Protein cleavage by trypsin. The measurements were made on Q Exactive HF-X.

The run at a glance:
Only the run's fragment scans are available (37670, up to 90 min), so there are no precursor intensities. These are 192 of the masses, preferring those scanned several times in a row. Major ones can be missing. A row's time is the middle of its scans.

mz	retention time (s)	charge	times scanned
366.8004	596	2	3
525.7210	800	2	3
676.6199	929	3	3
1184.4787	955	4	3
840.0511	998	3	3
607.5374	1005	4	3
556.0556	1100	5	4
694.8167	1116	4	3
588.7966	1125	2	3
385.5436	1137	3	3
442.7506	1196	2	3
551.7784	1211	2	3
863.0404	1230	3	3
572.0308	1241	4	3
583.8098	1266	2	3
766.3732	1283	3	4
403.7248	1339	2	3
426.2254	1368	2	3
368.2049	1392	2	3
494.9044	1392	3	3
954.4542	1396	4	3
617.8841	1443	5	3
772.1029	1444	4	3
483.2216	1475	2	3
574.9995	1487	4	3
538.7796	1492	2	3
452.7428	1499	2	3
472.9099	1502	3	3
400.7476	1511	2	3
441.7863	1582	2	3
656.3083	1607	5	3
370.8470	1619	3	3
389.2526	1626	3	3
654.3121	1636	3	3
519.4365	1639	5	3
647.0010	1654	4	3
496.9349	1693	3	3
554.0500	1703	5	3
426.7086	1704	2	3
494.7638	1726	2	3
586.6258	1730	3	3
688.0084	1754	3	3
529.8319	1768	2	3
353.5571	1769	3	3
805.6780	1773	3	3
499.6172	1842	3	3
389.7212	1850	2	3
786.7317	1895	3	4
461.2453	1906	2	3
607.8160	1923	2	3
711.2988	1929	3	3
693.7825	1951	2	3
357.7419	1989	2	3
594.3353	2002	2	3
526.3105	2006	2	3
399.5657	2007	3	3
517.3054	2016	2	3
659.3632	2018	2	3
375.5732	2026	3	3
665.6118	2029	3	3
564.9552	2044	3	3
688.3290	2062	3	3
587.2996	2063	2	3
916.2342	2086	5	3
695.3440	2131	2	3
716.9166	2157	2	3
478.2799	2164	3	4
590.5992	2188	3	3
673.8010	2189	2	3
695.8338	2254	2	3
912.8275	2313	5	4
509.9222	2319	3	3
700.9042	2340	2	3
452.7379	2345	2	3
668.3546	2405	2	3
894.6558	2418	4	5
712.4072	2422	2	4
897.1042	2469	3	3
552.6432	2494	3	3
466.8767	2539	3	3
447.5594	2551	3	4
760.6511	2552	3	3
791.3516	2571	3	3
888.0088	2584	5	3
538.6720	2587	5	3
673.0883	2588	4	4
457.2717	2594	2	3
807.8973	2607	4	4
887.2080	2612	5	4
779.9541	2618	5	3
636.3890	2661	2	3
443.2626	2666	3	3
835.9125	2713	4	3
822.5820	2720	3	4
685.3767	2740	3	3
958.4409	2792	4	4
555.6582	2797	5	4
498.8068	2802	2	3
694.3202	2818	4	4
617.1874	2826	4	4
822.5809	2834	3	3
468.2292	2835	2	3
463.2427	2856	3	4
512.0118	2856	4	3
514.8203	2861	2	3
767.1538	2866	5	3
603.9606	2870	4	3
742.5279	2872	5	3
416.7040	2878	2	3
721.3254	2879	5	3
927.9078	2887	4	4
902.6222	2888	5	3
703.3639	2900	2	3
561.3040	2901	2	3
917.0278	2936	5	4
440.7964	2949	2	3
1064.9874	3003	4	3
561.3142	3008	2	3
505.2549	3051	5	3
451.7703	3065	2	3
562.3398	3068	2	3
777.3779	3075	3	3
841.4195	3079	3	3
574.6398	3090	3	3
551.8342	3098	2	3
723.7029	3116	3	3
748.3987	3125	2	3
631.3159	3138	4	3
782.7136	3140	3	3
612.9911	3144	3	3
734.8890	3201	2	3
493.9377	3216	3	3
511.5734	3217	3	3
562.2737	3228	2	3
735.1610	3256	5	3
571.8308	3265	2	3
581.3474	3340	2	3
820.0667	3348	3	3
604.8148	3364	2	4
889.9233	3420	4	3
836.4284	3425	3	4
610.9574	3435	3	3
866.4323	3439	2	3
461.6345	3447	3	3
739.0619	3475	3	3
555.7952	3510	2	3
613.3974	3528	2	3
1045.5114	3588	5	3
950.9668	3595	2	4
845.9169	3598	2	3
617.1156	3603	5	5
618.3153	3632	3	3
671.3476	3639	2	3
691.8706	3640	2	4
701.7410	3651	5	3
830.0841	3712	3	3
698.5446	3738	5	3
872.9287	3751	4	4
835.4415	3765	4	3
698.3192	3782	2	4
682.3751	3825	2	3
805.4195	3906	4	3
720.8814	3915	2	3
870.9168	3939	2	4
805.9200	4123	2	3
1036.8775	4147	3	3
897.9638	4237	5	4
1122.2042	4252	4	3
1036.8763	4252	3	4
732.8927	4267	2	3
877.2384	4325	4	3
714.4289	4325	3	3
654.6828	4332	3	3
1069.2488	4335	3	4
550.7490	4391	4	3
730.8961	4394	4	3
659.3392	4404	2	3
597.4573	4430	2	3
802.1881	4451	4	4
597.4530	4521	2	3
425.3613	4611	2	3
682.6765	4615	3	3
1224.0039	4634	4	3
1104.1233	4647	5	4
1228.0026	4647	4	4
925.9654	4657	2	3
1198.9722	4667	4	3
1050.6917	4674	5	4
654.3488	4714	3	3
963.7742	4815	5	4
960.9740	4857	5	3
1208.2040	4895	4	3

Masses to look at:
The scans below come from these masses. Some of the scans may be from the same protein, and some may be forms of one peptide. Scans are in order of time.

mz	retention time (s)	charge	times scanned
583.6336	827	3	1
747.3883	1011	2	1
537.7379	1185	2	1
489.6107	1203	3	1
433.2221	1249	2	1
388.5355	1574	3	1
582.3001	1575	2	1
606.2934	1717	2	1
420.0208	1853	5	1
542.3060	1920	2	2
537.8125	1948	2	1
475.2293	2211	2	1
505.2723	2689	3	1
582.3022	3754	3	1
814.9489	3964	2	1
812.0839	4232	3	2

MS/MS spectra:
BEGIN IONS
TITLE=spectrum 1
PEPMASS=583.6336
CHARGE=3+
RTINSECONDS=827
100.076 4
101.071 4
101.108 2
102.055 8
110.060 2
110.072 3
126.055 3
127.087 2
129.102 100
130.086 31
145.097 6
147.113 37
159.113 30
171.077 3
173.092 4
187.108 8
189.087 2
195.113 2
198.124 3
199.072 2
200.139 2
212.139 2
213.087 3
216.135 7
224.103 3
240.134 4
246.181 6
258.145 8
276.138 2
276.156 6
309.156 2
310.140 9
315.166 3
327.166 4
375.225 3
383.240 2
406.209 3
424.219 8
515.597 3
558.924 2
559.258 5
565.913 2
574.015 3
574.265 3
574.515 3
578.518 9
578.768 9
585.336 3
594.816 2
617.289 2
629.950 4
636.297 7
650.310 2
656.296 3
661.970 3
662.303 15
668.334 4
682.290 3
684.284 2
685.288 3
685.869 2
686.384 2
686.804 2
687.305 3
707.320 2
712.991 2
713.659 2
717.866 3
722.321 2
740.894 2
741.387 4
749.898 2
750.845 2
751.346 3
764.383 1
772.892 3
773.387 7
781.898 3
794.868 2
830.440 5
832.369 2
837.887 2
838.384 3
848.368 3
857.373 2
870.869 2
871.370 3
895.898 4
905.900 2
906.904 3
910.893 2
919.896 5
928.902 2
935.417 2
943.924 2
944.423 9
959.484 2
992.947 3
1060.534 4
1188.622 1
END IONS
Proposed peptide: SVQVM(+15.99)KTEGSTTTHVK
How sure: 99%
Peak labels:
mz,ion
101.071,imm(Q)
101.108,imm(K)
102.055,imm(E)
110.072,imm(H)
129.102,y1-H2O
130.086,y1-NH3
147.113,y1
159.113,a2
187.108,b2
246.181,y2
315.166,b3
383.240,y3
574.265,b11-NH3++
585.336,y5
594.816,y11++
668.334,y12++
685.869,y13-CH4SO++
686.384,y6
717.866,y13++
749.898,y14-CH4SO++
772.892,y14-H2O++
773.387,b7-NH3
781.898,y14++
830.440,y8
959.484,y9
1060.534,y10
1188.622,y11

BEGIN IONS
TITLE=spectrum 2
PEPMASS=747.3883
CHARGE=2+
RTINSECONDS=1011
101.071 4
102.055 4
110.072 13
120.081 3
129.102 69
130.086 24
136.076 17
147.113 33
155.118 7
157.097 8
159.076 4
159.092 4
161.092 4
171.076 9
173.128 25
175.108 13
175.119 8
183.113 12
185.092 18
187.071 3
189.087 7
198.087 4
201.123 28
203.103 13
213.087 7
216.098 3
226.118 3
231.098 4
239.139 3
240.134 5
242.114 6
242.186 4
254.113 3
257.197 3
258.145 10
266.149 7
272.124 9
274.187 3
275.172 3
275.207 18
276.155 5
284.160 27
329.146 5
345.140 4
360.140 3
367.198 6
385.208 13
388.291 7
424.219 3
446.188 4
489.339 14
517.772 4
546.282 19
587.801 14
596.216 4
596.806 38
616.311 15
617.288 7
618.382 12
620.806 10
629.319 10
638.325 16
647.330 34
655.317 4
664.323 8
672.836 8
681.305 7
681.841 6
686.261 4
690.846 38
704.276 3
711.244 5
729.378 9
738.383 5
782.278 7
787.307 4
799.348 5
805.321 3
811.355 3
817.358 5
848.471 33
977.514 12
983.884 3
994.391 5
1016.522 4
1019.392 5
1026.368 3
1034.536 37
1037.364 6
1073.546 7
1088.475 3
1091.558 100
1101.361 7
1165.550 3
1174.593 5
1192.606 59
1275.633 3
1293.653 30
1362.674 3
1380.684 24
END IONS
Proposed peptide: ISTTGGETEETLKK
How sure: 99%
Peak labels:
mz,ion
102.055,imm(E)
129.102,y1-H2O
130.086,y1-NH3
147.113,y1
159.076,internal-TG
161.092,internal-ST-CO
171.076,internal-ST-H2O
173.128,a2
175.108,internal-TT-CO
183.113,b2-H2O
185.092,internal-TT-H2O
187.071,internal-GE
189.087,internal-ST
198.087,internal-TGG-H2O
201.123,b2
203.103,internal-TT
213.087,internal-ET-H2O
216.098,internal-TGG
231.098,internal-ET
242.186,internal-LK
257.197,y2-H2O
275.207,y2
284.160,b3-H2O
345.140,internal-TGGE
360.140,internal-ETE
385.208,b4-H2O
388.291,y3
489.339,y4
517.772,y9++
546.282,y10++
587.801,y11-H2O++
596.806,y11++
618.382,y5
638.325,y12-H2O++
647.330,y12++
681.841,y13-H2O++
690.846,y13++
738.383,prec-H2O++
848.471,y7
977.514,y8
1016.522,y9-H2O
1034.536,y9
1073.546,y10-H2O
1088.475,b11-H2O
1091.558,y10
1174.593,y11-H2O
1192.606,y11
1275.633,y12-H2O
1293.653,y12
1362.674,y13-H2O
1380.684,y13

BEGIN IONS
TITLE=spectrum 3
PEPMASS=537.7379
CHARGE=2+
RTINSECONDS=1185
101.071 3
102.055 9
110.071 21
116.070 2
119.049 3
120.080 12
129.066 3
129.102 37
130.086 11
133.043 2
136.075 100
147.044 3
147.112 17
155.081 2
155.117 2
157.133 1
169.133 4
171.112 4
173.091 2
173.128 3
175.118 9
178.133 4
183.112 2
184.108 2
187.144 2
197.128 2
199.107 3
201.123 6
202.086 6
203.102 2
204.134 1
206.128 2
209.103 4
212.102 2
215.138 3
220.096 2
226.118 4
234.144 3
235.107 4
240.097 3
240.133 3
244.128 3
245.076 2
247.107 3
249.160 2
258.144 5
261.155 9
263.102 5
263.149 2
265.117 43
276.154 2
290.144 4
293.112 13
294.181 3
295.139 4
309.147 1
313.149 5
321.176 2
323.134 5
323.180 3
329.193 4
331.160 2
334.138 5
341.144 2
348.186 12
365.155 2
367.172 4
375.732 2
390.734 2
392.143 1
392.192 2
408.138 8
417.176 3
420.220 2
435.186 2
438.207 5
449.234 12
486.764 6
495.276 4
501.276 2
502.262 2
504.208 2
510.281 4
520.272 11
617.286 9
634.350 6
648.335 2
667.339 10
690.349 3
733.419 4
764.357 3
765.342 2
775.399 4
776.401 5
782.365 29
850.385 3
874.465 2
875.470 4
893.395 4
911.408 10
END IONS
Proposed peptide: YEDFATSNK
How sure: 99%
Peak labels:
mz,ion
102.055,imm(E)
120.080,imm(F)
129.102,y1-H2O
130.086,y1-NH3
136.075,imm(Y)
147.112,y1
155.081,internal-AT-H2O
173.091,internal-AT
235.107,internal-DF-CO
244.128,y2-NH3
245.076,internal-ED
261.155,y2
263.102,internal-DF
265.117,a2
293.112,b2
331.160,y3-NH3
334.138,internal-DFA
348.186,y3
392.143,internal-EDF
408.138,b3
435.186,internal-DFAT
449.234,y4
502.262,y5-H2O
520.272,y5
667.339,y6
764.357,y7-H2O
765.342,y7-NH3
782.365,y7
893.395,y8-H2O
911.408,y8

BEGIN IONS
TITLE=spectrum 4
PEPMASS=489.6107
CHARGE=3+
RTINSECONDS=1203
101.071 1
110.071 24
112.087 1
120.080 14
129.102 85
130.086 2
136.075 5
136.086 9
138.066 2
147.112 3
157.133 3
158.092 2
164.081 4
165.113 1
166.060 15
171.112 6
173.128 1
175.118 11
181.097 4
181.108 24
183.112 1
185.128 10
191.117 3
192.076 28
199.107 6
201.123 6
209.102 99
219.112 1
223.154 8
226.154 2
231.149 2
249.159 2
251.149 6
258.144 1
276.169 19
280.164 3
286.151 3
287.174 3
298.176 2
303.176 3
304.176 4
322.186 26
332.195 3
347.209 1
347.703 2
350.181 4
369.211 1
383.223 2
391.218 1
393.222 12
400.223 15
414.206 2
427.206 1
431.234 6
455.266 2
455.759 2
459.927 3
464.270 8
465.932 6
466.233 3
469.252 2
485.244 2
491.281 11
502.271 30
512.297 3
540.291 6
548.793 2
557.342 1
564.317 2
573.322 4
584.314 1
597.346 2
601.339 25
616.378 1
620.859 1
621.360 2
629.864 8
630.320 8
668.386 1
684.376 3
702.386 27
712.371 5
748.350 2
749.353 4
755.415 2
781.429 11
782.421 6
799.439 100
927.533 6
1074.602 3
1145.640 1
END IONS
Proposed peptide: AHIAFKPTVAQQR
How sure: 99%
Peak labels:
mz,ion
101.071,imm(Q)
110.071,imm(H)
112.087,imm(R-NH3)
120.080,imm(F)
157.133,internal-IA-CO
158.092,y1-NH3
171.112,internal-VA
173.128,internal-TV-CO
175.118,y1
181.097,internal-PT-H2O
181.108,a2
183.112,internal-TV-H2O
185.128,internal-IA
191.117,internal-AF-CO
199.107,internal-PT
201.123,internal-TV
209.102,b2
219.112,internal-AF
223.154,internal-HI-CO
226.154,internal-KP
251.149,internal-HI
276.169,internal-FK
280.164,internal-PTV-H2O
286.151,y2-NH3
298.176,internal-PTV
303.176,y2
304.176,b3-H2O
322.186,b3
332.195,internal-IAF
347.209,internal-AFK
369.211,internal-PTVA
383.223,b7++
391.218,y7-H2O++
393.222,b4
400.223,y7++
414.206,y3-NH3
431.234,y3
455.266,y8-H2O++
455.759,y8-NH3++
464.270,y8++
465.932,y12+++
469.252,internal-HIAF
485.244,y4-NH3
502.271,y4
512.297,a5
540.291,b5
564.317,y10-H2O++
573.322,y10++
584.314,y5-NH3
601.339,y5
620.859,y11-H2O++
621.360,y11-H2O++ isotope
629.864,y11++
668.386,b6
684.376,y6-H2O
702.386,y6
781.429,y7-H2O
799.439,y7
927.533,y8
1074.602,y9
1145.640,y10

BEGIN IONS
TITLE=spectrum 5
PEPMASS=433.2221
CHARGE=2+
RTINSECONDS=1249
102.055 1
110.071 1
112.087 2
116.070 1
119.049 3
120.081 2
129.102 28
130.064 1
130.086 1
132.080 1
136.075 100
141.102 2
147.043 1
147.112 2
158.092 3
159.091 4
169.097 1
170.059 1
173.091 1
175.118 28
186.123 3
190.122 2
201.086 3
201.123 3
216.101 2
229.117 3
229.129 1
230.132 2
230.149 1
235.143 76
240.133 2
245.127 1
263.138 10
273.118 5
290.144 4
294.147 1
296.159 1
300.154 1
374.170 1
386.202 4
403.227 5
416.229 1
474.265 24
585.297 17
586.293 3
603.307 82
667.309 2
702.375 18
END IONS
Proposed peptide: YVEALDR
How sure: 99%
Peak labels:
mz,ion
102.055,imm(E)
112.087,imm(R-NH3)
136.075,imm(Y)
158.092,y1-NH3
173.091,internal-EA-CO
175.118,y1
201.086,internal-EA
201.123,internal-VE-CO
229.117,internal-VE
235.143,a2
245.127,b2-H2O
263.138,b2
273.118,y2-NH3
290.144,y2
300.154,internal-VEA
374.170,b3-H2O
386.202,y3-NH3
403.227,y3
474.265,y4
585.297,y5-H2O
603.307,y5
702.375,y6

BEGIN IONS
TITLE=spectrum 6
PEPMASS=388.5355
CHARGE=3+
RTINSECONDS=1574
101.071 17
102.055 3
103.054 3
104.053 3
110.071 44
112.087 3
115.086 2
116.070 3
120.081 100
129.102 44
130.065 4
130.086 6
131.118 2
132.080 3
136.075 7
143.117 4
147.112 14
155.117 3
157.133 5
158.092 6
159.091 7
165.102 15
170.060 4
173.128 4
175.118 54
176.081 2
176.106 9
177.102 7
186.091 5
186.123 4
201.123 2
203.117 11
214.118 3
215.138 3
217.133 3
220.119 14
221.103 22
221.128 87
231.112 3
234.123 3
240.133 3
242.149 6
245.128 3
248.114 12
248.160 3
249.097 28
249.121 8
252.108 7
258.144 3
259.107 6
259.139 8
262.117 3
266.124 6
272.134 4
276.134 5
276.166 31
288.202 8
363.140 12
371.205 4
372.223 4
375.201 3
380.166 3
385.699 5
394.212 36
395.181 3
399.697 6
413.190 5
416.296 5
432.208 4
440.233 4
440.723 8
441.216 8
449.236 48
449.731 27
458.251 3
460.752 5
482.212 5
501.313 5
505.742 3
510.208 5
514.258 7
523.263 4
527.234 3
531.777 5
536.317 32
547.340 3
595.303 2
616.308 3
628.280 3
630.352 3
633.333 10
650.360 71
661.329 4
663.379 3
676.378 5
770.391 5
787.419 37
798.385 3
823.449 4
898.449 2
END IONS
Proposed peptide: TFQHNFLTR
How sure: 99%
Peak labels:
mz,ion
101.071,imm(Q)
110.071,imm(H)
112.087,imm(R-NH3)
120.081,imm(F)
158.092,y1-NH3
175.118,y1
186.123,y3-H2O++
215.138,internal-LT
221.128,a2
231.112,b2-H2O
234.123,internal-NF-CO
249.121,b2
252.108,internal-HN
259.139,y2-NH3
262.117,internal-NF
266.124,internal-QH
276.134,internal-FQ
276.166,y2
372.223,y3-NH3
375.201,internal-NFL
380.166,internal-QHN
385.699,y6-NH3++
394.212,y6++
413.190,internal-FQH
449.236,y7-H2O++
449.731,y7-NH3++
523.263,y8-NH3++
527.234,internal-FQHN
531.777,y8++
536.317,y4
628.280,b5
633.333,y5-NH3
650.360,y5
770.391,y6-NH3
787.419,y6
898.449,y7-NH3

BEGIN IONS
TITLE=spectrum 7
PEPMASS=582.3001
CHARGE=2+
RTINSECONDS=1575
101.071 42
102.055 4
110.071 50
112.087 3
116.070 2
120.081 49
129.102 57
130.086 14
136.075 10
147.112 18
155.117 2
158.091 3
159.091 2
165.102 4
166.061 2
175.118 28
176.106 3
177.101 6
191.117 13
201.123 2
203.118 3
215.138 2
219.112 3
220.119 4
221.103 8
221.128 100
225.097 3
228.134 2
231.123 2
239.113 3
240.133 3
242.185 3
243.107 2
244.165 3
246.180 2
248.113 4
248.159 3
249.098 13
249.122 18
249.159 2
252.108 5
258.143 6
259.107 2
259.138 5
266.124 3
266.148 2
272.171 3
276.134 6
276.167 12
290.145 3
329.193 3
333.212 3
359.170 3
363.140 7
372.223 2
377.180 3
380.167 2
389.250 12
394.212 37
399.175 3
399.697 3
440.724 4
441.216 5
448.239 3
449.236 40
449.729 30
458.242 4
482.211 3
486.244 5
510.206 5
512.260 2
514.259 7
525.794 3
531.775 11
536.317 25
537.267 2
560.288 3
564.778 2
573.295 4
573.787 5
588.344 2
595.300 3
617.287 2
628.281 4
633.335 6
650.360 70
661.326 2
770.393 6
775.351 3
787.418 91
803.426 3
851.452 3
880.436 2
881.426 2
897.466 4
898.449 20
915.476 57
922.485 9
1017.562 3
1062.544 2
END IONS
The same neutral mass as scan 6, at another charge and at about the same time. Recurring here: that scan's b5, y1, y2, y4, y5, y6, y6++ and y8++.
Proposed peptide: TFQHNFLTR
How sure: 99%
Peak labels:
mz,ion
101.071,imm(Q)
110.071,imm(H)
112.087,imm(R-NH3)
120.081,imm(F)
158.091,y1-NH3
175.118,y1
215.138,internal-LT
221.128,a2
249.122,b2
252.108,internal-HN
259.138,y2-NH3
266.124,internal-QH
276.134,internal-FQ
276.167,y2
359.170,b3-H2O
372.223,y3-NH3
377.180,b3
380.167,internal-QHN
389.250,y3
394.212,y6++
399.175,internal-HNF
449.236,y7-H2O++
449.729,y7-NH3++
458.242,y7++
512.260,internal-HNFL
531.775,y8++
536.317,y4
573.295,prec-H2O++
573.787,prec-NH3++
628.281,b5
633.335,y5-NH3
650.360,y5
770.393,y6-NH3
775.351,b6
787.418,y6
897.466,y7-H2O
898.449,y7-NH3
915.476,y7
1062.544,y8

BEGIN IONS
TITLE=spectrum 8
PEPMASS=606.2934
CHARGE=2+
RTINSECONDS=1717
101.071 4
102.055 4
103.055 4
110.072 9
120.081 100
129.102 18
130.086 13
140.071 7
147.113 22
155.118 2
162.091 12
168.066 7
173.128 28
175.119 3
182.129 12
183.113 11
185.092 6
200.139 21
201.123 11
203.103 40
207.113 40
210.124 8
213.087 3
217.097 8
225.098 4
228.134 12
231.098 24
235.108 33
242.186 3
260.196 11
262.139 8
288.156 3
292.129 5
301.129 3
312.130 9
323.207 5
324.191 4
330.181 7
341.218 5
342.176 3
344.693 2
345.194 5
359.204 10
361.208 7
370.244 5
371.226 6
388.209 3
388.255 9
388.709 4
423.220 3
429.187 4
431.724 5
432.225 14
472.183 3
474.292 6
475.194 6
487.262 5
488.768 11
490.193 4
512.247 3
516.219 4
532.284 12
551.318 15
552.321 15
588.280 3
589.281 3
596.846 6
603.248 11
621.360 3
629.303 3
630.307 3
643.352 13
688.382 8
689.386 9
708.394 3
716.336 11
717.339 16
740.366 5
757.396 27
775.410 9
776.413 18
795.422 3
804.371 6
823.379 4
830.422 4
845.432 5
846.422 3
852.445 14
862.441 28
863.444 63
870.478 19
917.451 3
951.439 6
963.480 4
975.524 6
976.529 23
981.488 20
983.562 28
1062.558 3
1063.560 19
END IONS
Proposed peptide: TEEGSSFLVDK
How sure: 99%
Peak labels:
mz,ion
102.055,imm(E)
120.081,imm(F)
129.102,y1-H2O
130.086,y1-NH3
147.113,y1
203.103,a2
213.087,b2-H2O
231.098,b2
262.139,y2
361.208,y3
474.292,y4
621.360,y5
708.394,y6
795.422,y7
852.445,y8
963.480,y9-H2O
981.488,y9
Another precursor seems to contribute: FSISSHYQLK [z=2] - b2 235.108, y2 260.196, y3 388.255, y4 551.318, y5 688.382, y6 775.410, y7 862.441, y8 975.524, y9 1062.558

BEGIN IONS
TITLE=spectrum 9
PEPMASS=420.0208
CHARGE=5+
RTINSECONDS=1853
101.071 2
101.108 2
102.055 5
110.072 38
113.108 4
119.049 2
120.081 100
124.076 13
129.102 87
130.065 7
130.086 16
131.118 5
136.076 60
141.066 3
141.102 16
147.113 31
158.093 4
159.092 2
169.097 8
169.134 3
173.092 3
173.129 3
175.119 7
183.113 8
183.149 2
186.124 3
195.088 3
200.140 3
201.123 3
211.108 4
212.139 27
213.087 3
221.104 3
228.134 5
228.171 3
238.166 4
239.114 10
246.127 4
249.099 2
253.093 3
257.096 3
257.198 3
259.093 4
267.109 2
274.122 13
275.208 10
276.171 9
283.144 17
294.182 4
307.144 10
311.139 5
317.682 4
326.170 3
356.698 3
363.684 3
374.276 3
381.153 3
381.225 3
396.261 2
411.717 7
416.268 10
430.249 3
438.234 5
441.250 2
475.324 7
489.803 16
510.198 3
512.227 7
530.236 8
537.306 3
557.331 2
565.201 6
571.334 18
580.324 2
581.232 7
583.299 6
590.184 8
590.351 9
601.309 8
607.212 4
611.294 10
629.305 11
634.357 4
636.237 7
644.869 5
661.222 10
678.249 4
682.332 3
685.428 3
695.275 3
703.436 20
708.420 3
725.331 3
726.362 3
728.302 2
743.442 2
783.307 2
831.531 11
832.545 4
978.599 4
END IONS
Proposed peptide: LNAEHDGAFYFKIDTVKK
How sure: 99%
Peak labels:
mz,ion
101.108,imm(K)
102.055,imm(E)
110.072,imm(H)
120.081,imm(F)
129.102,y1-H2O
130.086,y1-NH3
136.076,imm(Y)
147.113,y1
173.129,internal-TV-CO
183.113,internal-TV-H2O
200.140,a2
201.123,internal-TV
211.108,b2-NH3
228.134,b2
228.171,internal-VK
238.166,y4++
239.114,internal-EH-CO
249.099,internal-EH-H2O
253.093,internal-HD
257.198,y2-H2O
267.109,internal-EH
275.208,y2
276.171,internal-FK
283.144,b5++
311.139,internal-FY
374.276,y3
381.153,internal-HDGA
381.225,y9+++
416.268,y7++
430.249,y10+++
475.324,y4
489.803,y8++
571.334,y9++
590.351,y5
644.869,y10++
685.428,y6-H2O
703.436,y6
831.531,y7
978.599,y8

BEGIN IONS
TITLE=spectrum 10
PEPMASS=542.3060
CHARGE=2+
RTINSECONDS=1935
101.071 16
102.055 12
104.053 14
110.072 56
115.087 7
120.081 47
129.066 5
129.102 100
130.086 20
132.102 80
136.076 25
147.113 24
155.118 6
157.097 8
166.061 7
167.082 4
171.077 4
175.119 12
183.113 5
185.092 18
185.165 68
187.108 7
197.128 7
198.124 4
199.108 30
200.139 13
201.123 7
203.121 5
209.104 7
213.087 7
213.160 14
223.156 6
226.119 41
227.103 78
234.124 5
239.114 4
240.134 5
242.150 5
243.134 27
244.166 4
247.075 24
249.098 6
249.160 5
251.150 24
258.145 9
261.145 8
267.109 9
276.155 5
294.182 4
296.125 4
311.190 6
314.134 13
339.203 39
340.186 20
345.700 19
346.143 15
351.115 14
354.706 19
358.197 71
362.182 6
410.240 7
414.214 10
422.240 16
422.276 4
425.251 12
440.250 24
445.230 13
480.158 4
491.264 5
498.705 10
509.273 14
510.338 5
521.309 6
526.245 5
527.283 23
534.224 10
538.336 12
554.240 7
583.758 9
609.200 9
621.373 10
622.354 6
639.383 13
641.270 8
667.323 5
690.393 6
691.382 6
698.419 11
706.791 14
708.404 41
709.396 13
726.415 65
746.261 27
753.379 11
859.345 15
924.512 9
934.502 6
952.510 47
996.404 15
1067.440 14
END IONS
Proposed peptide: KAPQLTSPEL
How sure: 99%
Peak labels:
mz,ion
101.071,imm(Q)
102.055,imm(E)
132.102,y1
183.113,b2-NH3
200.139,b2
243.134,y2-H2O
261.145,y2
296.125,internal-SPE-H2O
311.190,b6-H2O++
314.134,internal-SPE
339.203,internal-PQL
340.186,y3-H2O
354.706,b7-H2O++
358.197,y3
410.240,internal-APQL
425.251,b4
440.250,internal-PQLT
445.230,y4
510.338,a5
521.309,b5-NH3
527.283,internal-PQLTS
538.336,b5
621.373,b6-H2O
622.354,b6-NH3
639.383,b6
698.419,a7
708.404,b7-H2O
726.415,b7
924.512,a9
934.502,b9-H2O
952.510,b9

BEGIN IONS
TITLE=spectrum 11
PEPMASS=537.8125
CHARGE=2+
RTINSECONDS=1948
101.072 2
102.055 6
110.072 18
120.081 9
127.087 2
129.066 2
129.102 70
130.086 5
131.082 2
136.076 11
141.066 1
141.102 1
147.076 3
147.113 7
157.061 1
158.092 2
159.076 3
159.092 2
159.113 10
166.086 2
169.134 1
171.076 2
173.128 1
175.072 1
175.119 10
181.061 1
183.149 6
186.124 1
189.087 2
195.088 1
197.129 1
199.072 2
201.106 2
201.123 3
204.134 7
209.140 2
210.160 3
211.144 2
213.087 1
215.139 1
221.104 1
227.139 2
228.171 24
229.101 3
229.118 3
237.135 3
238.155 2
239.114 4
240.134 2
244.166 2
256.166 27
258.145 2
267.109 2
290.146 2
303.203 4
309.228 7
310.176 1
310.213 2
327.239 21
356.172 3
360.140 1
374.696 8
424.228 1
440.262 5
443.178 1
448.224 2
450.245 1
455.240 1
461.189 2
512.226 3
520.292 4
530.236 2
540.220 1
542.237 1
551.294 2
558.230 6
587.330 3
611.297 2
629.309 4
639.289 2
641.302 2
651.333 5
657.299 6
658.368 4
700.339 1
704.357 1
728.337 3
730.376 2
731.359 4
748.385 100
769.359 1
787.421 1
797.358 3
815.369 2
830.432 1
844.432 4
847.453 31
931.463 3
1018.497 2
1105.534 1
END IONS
Proposed peptide: VKVPMMTLR
How sure: 99%
Peak labels:
mz,ion
158.092,y1-NH3
169.134,internal-VP-CO
175.119,y1
197.129,internal-VP
201.106,internal-PM-CO
204.134,b4-NH3++
210.160,b2-H2O
211.144,b2-NH3
215.139,internal-TL
228.171,b2
229.101,internal-PM
309.228,b3-H2O
310.213,b3-NH3
327.239,b3
360.140,internal-PMM
374.696,y6++
424.228,y7++
461.189,internal-PMMT
520.292,y4
651.333,y5
730.376,y6-H2O
731.359,y6-NH3
748.385,y6
787.421,b7
830.432,y7-NH3
847.453,y7

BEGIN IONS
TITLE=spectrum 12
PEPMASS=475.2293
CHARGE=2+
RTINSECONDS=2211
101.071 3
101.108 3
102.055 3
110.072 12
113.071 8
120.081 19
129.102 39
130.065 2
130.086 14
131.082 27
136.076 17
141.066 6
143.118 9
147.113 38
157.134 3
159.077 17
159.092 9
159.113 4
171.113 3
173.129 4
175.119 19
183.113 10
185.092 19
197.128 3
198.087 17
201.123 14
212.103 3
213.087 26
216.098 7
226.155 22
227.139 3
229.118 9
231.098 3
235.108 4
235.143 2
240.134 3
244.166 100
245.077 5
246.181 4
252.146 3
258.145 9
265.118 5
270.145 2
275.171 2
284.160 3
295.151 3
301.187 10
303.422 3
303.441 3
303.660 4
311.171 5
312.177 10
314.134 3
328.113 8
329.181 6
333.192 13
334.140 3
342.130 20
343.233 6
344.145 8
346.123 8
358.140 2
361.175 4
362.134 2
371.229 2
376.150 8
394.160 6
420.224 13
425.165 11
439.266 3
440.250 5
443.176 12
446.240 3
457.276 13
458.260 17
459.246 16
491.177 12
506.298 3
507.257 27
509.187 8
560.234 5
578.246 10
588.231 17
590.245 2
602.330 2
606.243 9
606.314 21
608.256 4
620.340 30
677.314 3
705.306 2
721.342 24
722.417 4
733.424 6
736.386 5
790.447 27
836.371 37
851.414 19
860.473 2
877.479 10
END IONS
Proposed peptide: LDDFFHR
How sure: 99%
Peak labels:
mz,ion
110.072,imm(H)
120.081,imm(F)
175.119,y1
201.123,a2
229.118,b2
295.151,y2-NH3
303.660,y4++
312.177,y2
344.145,b3
361.175,y5++
459.246,y3
606.314,y4
721.342,y5
836.371,y6

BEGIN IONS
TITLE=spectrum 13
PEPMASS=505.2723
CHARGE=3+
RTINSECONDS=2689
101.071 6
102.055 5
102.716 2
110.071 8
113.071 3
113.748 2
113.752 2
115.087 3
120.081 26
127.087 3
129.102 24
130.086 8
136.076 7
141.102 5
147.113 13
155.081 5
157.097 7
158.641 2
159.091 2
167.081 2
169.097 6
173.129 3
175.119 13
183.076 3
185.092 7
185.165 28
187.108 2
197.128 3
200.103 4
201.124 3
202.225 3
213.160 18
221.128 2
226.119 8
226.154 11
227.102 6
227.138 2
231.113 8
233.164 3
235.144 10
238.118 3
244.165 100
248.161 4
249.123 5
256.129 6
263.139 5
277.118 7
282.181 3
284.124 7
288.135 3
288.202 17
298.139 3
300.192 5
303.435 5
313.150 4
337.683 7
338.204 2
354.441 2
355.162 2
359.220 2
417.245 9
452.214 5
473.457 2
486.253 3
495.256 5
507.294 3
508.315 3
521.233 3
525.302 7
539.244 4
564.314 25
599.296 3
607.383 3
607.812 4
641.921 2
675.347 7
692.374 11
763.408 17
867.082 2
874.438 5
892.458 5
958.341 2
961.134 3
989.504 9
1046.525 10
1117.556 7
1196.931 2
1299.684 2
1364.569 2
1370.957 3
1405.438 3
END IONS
Proposed peptide: VLSPAGPEAQFELR
How sure: 99%
Peak labels:
mz,ion
101.071,imm(Q)
102.055,imm(E)
120.081,imm(F)
175.119,y1
185.165,a2
213.160,b2
226.119,internal-PAG
238.118,internal-SPA-H2O
256.129,internal-SPA
282.181,b3-H2O
284.124,internal-GPE
288.202,y2
298.139,internal-PEA
300.192,b3
313.150,internal-SPAG
337.683,y5-H2O++
355.162,internal-AGPE
417.245,y3
452.214,internal-PAGPE
486.253,y8-H2O++
495.256,y8++
507.294,b6-H2O
525.302,b6
564.314,y4
599.296,y11-NH3++
607.812,y11++
675.347,y5-NH3
692.374,y5
763.408,y6
874.438,y7-H2O
892.458,y7
989.504,y8
1046.525,y9
1117.556,y10

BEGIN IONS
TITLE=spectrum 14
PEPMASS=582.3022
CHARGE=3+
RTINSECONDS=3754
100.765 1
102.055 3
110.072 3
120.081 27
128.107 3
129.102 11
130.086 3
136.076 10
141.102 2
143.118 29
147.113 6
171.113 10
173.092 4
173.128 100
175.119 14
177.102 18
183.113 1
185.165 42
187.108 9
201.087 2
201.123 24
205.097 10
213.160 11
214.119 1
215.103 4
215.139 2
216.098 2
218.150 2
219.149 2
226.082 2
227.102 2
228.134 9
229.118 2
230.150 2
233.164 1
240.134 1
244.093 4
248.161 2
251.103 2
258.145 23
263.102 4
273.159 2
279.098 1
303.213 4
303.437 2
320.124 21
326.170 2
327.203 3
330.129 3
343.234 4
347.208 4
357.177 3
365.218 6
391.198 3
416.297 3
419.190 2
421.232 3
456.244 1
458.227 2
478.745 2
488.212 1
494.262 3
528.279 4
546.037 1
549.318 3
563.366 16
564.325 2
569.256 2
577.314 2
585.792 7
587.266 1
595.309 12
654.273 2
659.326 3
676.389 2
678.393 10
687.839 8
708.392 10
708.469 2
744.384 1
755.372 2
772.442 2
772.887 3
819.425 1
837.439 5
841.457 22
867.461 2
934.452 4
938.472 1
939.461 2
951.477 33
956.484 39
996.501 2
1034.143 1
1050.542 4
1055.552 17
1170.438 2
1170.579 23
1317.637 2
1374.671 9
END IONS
Proposed peptide: SLGIGFDVDYDFLKR
How sure: 99%
Peak labels:
mz,ion
120.081,imm(F)
136.076,imm(Y)
143.118,internal-LG-CO
171.113,internal-LG
173.128,a2
175.119,y1
177.102,internal-GF-CO
183.113,b2-H2O
187.108,internal-DV-CO
201.123,b2
205.097,internal-GF
215.103,internal-DV
228.134,internal-GIG
230.150,a3
240.134,b3-H2O
251.103,internal-DY-CO
258.145,b3
263.102,internal-FD
279.098,internal-DY
303.213,y2
320.124,internal-GFD
330.129,internal-DVD
416.297,y3
419.190,internal-GFDV
421.232,y6++
478.745,y7++
528.279,y8++
563.366,y4
585.792,y9++
659.326,y10++
678.393,y5
687.839,y11++
744.384,y12++
772.887,y13++
841.457,y6
938.472,y7-H2O
939.461,y7-NH3
956.484,y7
1055.552,y8
1170.579,y9
1317.637,y10
1374.671,y11

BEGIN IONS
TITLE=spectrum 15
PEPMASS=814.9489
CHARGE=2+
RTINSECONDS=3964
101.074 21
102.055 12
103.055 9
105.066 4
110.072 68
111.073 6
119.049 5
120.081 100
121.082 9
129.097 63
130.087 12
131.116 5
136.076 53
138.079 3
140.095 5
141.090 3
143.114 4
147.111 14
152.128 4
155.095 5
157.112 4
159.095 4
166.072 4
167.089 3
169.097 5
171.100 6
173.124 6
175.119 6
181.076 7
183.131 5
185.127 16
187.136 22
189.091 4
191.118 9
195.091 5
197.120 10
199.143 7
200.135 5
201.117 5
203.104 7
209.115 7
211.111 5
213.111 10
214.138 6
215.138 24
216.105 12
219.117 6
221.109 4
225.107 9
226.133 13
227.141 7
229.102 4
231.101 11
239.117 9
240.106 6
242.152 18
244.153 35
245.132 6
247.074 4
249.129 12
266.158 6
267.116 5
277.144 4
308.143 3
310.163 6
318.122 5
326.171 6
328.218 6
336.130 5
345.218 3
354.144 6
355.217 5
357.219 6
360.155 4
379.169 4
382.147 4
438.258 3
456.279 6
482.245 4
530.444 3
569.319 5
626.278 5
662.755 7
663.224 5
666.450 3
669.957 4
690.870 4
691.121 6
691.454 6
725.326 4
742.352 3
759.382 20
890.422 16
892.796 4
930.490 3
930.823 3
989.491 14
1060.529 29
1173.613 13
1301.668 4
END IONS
Proposed peptide: TLLQIAVMPMLNER
How sure: 90%
Peak labels:
mz,ion
102.055,imm(E)
175.119,y1
215.138,b2
456.279,b4
742.352,y6-NH3
759.382,y6
890.422,y7
989.491,y8
1060.529,y9
1173.613,y10
1301.668,y11

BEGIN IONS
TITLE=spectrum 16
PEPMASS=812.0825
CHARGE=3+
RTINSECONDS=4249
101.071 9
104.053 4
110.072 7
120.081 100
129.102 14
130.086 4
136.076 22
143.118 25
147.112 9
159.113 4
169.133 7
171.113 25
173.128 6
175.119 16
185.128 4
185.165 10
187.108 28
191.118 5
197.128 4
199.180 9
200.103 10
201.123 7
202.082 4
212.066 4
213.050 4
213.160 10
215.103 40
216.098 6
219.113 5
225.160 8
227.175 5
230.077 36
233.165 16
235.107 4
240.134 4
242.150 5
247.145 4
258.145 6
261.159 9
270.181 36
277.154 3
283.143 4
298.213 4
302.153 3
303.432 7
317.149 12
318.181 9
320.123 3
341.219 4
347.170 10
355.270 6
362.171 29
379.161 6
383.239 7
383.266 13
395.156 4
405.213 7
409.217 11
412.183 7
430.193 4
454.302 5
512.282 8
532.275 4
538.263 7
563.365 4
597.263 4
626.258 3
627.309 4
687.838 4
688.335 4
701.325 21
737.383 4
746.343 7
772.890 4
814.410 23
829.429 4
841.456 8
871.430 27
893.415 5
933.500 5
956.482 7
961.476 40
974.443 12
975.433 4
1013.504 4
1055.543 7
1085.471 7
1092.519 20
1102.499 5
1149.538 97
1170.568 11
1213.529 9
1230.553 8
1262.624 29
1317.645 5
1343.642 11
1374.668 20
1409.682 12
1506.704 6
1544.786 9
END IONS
Against scan 14, the neutral mass is about 689.34 Da heavier. Recurring here: scan 14's y6, y7, y8, y9, y10, y11, y11++ and y13++.
Proposed peptide: DNISLFSLGIGFDVDYDFLKR
How sure: 99%
Peak labels:
mz,ion
120.081,imm(F)
136.076,imm(Y)
175.119,y1
202.082,a2
212.066,b2-H2O
213.050,b2-NH3
230.077,b2
240.134,internal-SLG-H2O
258.145,internal-SLG
318.181,internal-IGF
320.123,internal-GFD
341.219,internal-LGIG
362.171,internal-FDV
405.213,internal-FSLG
412.183,b4-H2O
430.193,b4
563.365,y4
687.838,y11++
688.335,y11++ isotope
772.890,y13++
829.429,y14++
841.456,y6
956.482,y7
1055.543,y8
1170.568,y9
1317.645,y10
1374.668,y11
1544.786,y13

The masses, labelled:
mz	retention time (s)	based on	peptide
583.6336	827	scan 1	SVQVM(+15.99)KTEGSTTTHVK
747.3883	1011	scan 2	ISTTGGETEETLKK
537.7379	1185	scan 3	YEDFATSNK
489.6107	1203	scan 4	AHIAFKPTVAQQR
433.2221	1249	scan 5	YVEALDR
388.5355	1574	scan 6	TFQHNFLTR
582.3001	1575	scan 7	TFQHNFLTR
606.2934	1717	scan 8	TEEGSSFLVDK
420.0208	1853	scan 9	LNAEHDGAFYFKIDTVKK
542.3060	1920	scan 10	KAPQLTSPEL
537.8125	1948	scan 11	VKVPMMTLR
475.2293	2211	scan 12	LDDFFHR
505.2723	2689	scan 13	VLSPAGPEAQFELR
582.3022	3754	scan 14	SLGIGFDVDYDFLKR
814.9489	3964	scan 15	TLLQIAVMPMLNER
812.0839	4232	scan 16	DNISLFSLGIGFDVDYDFLKR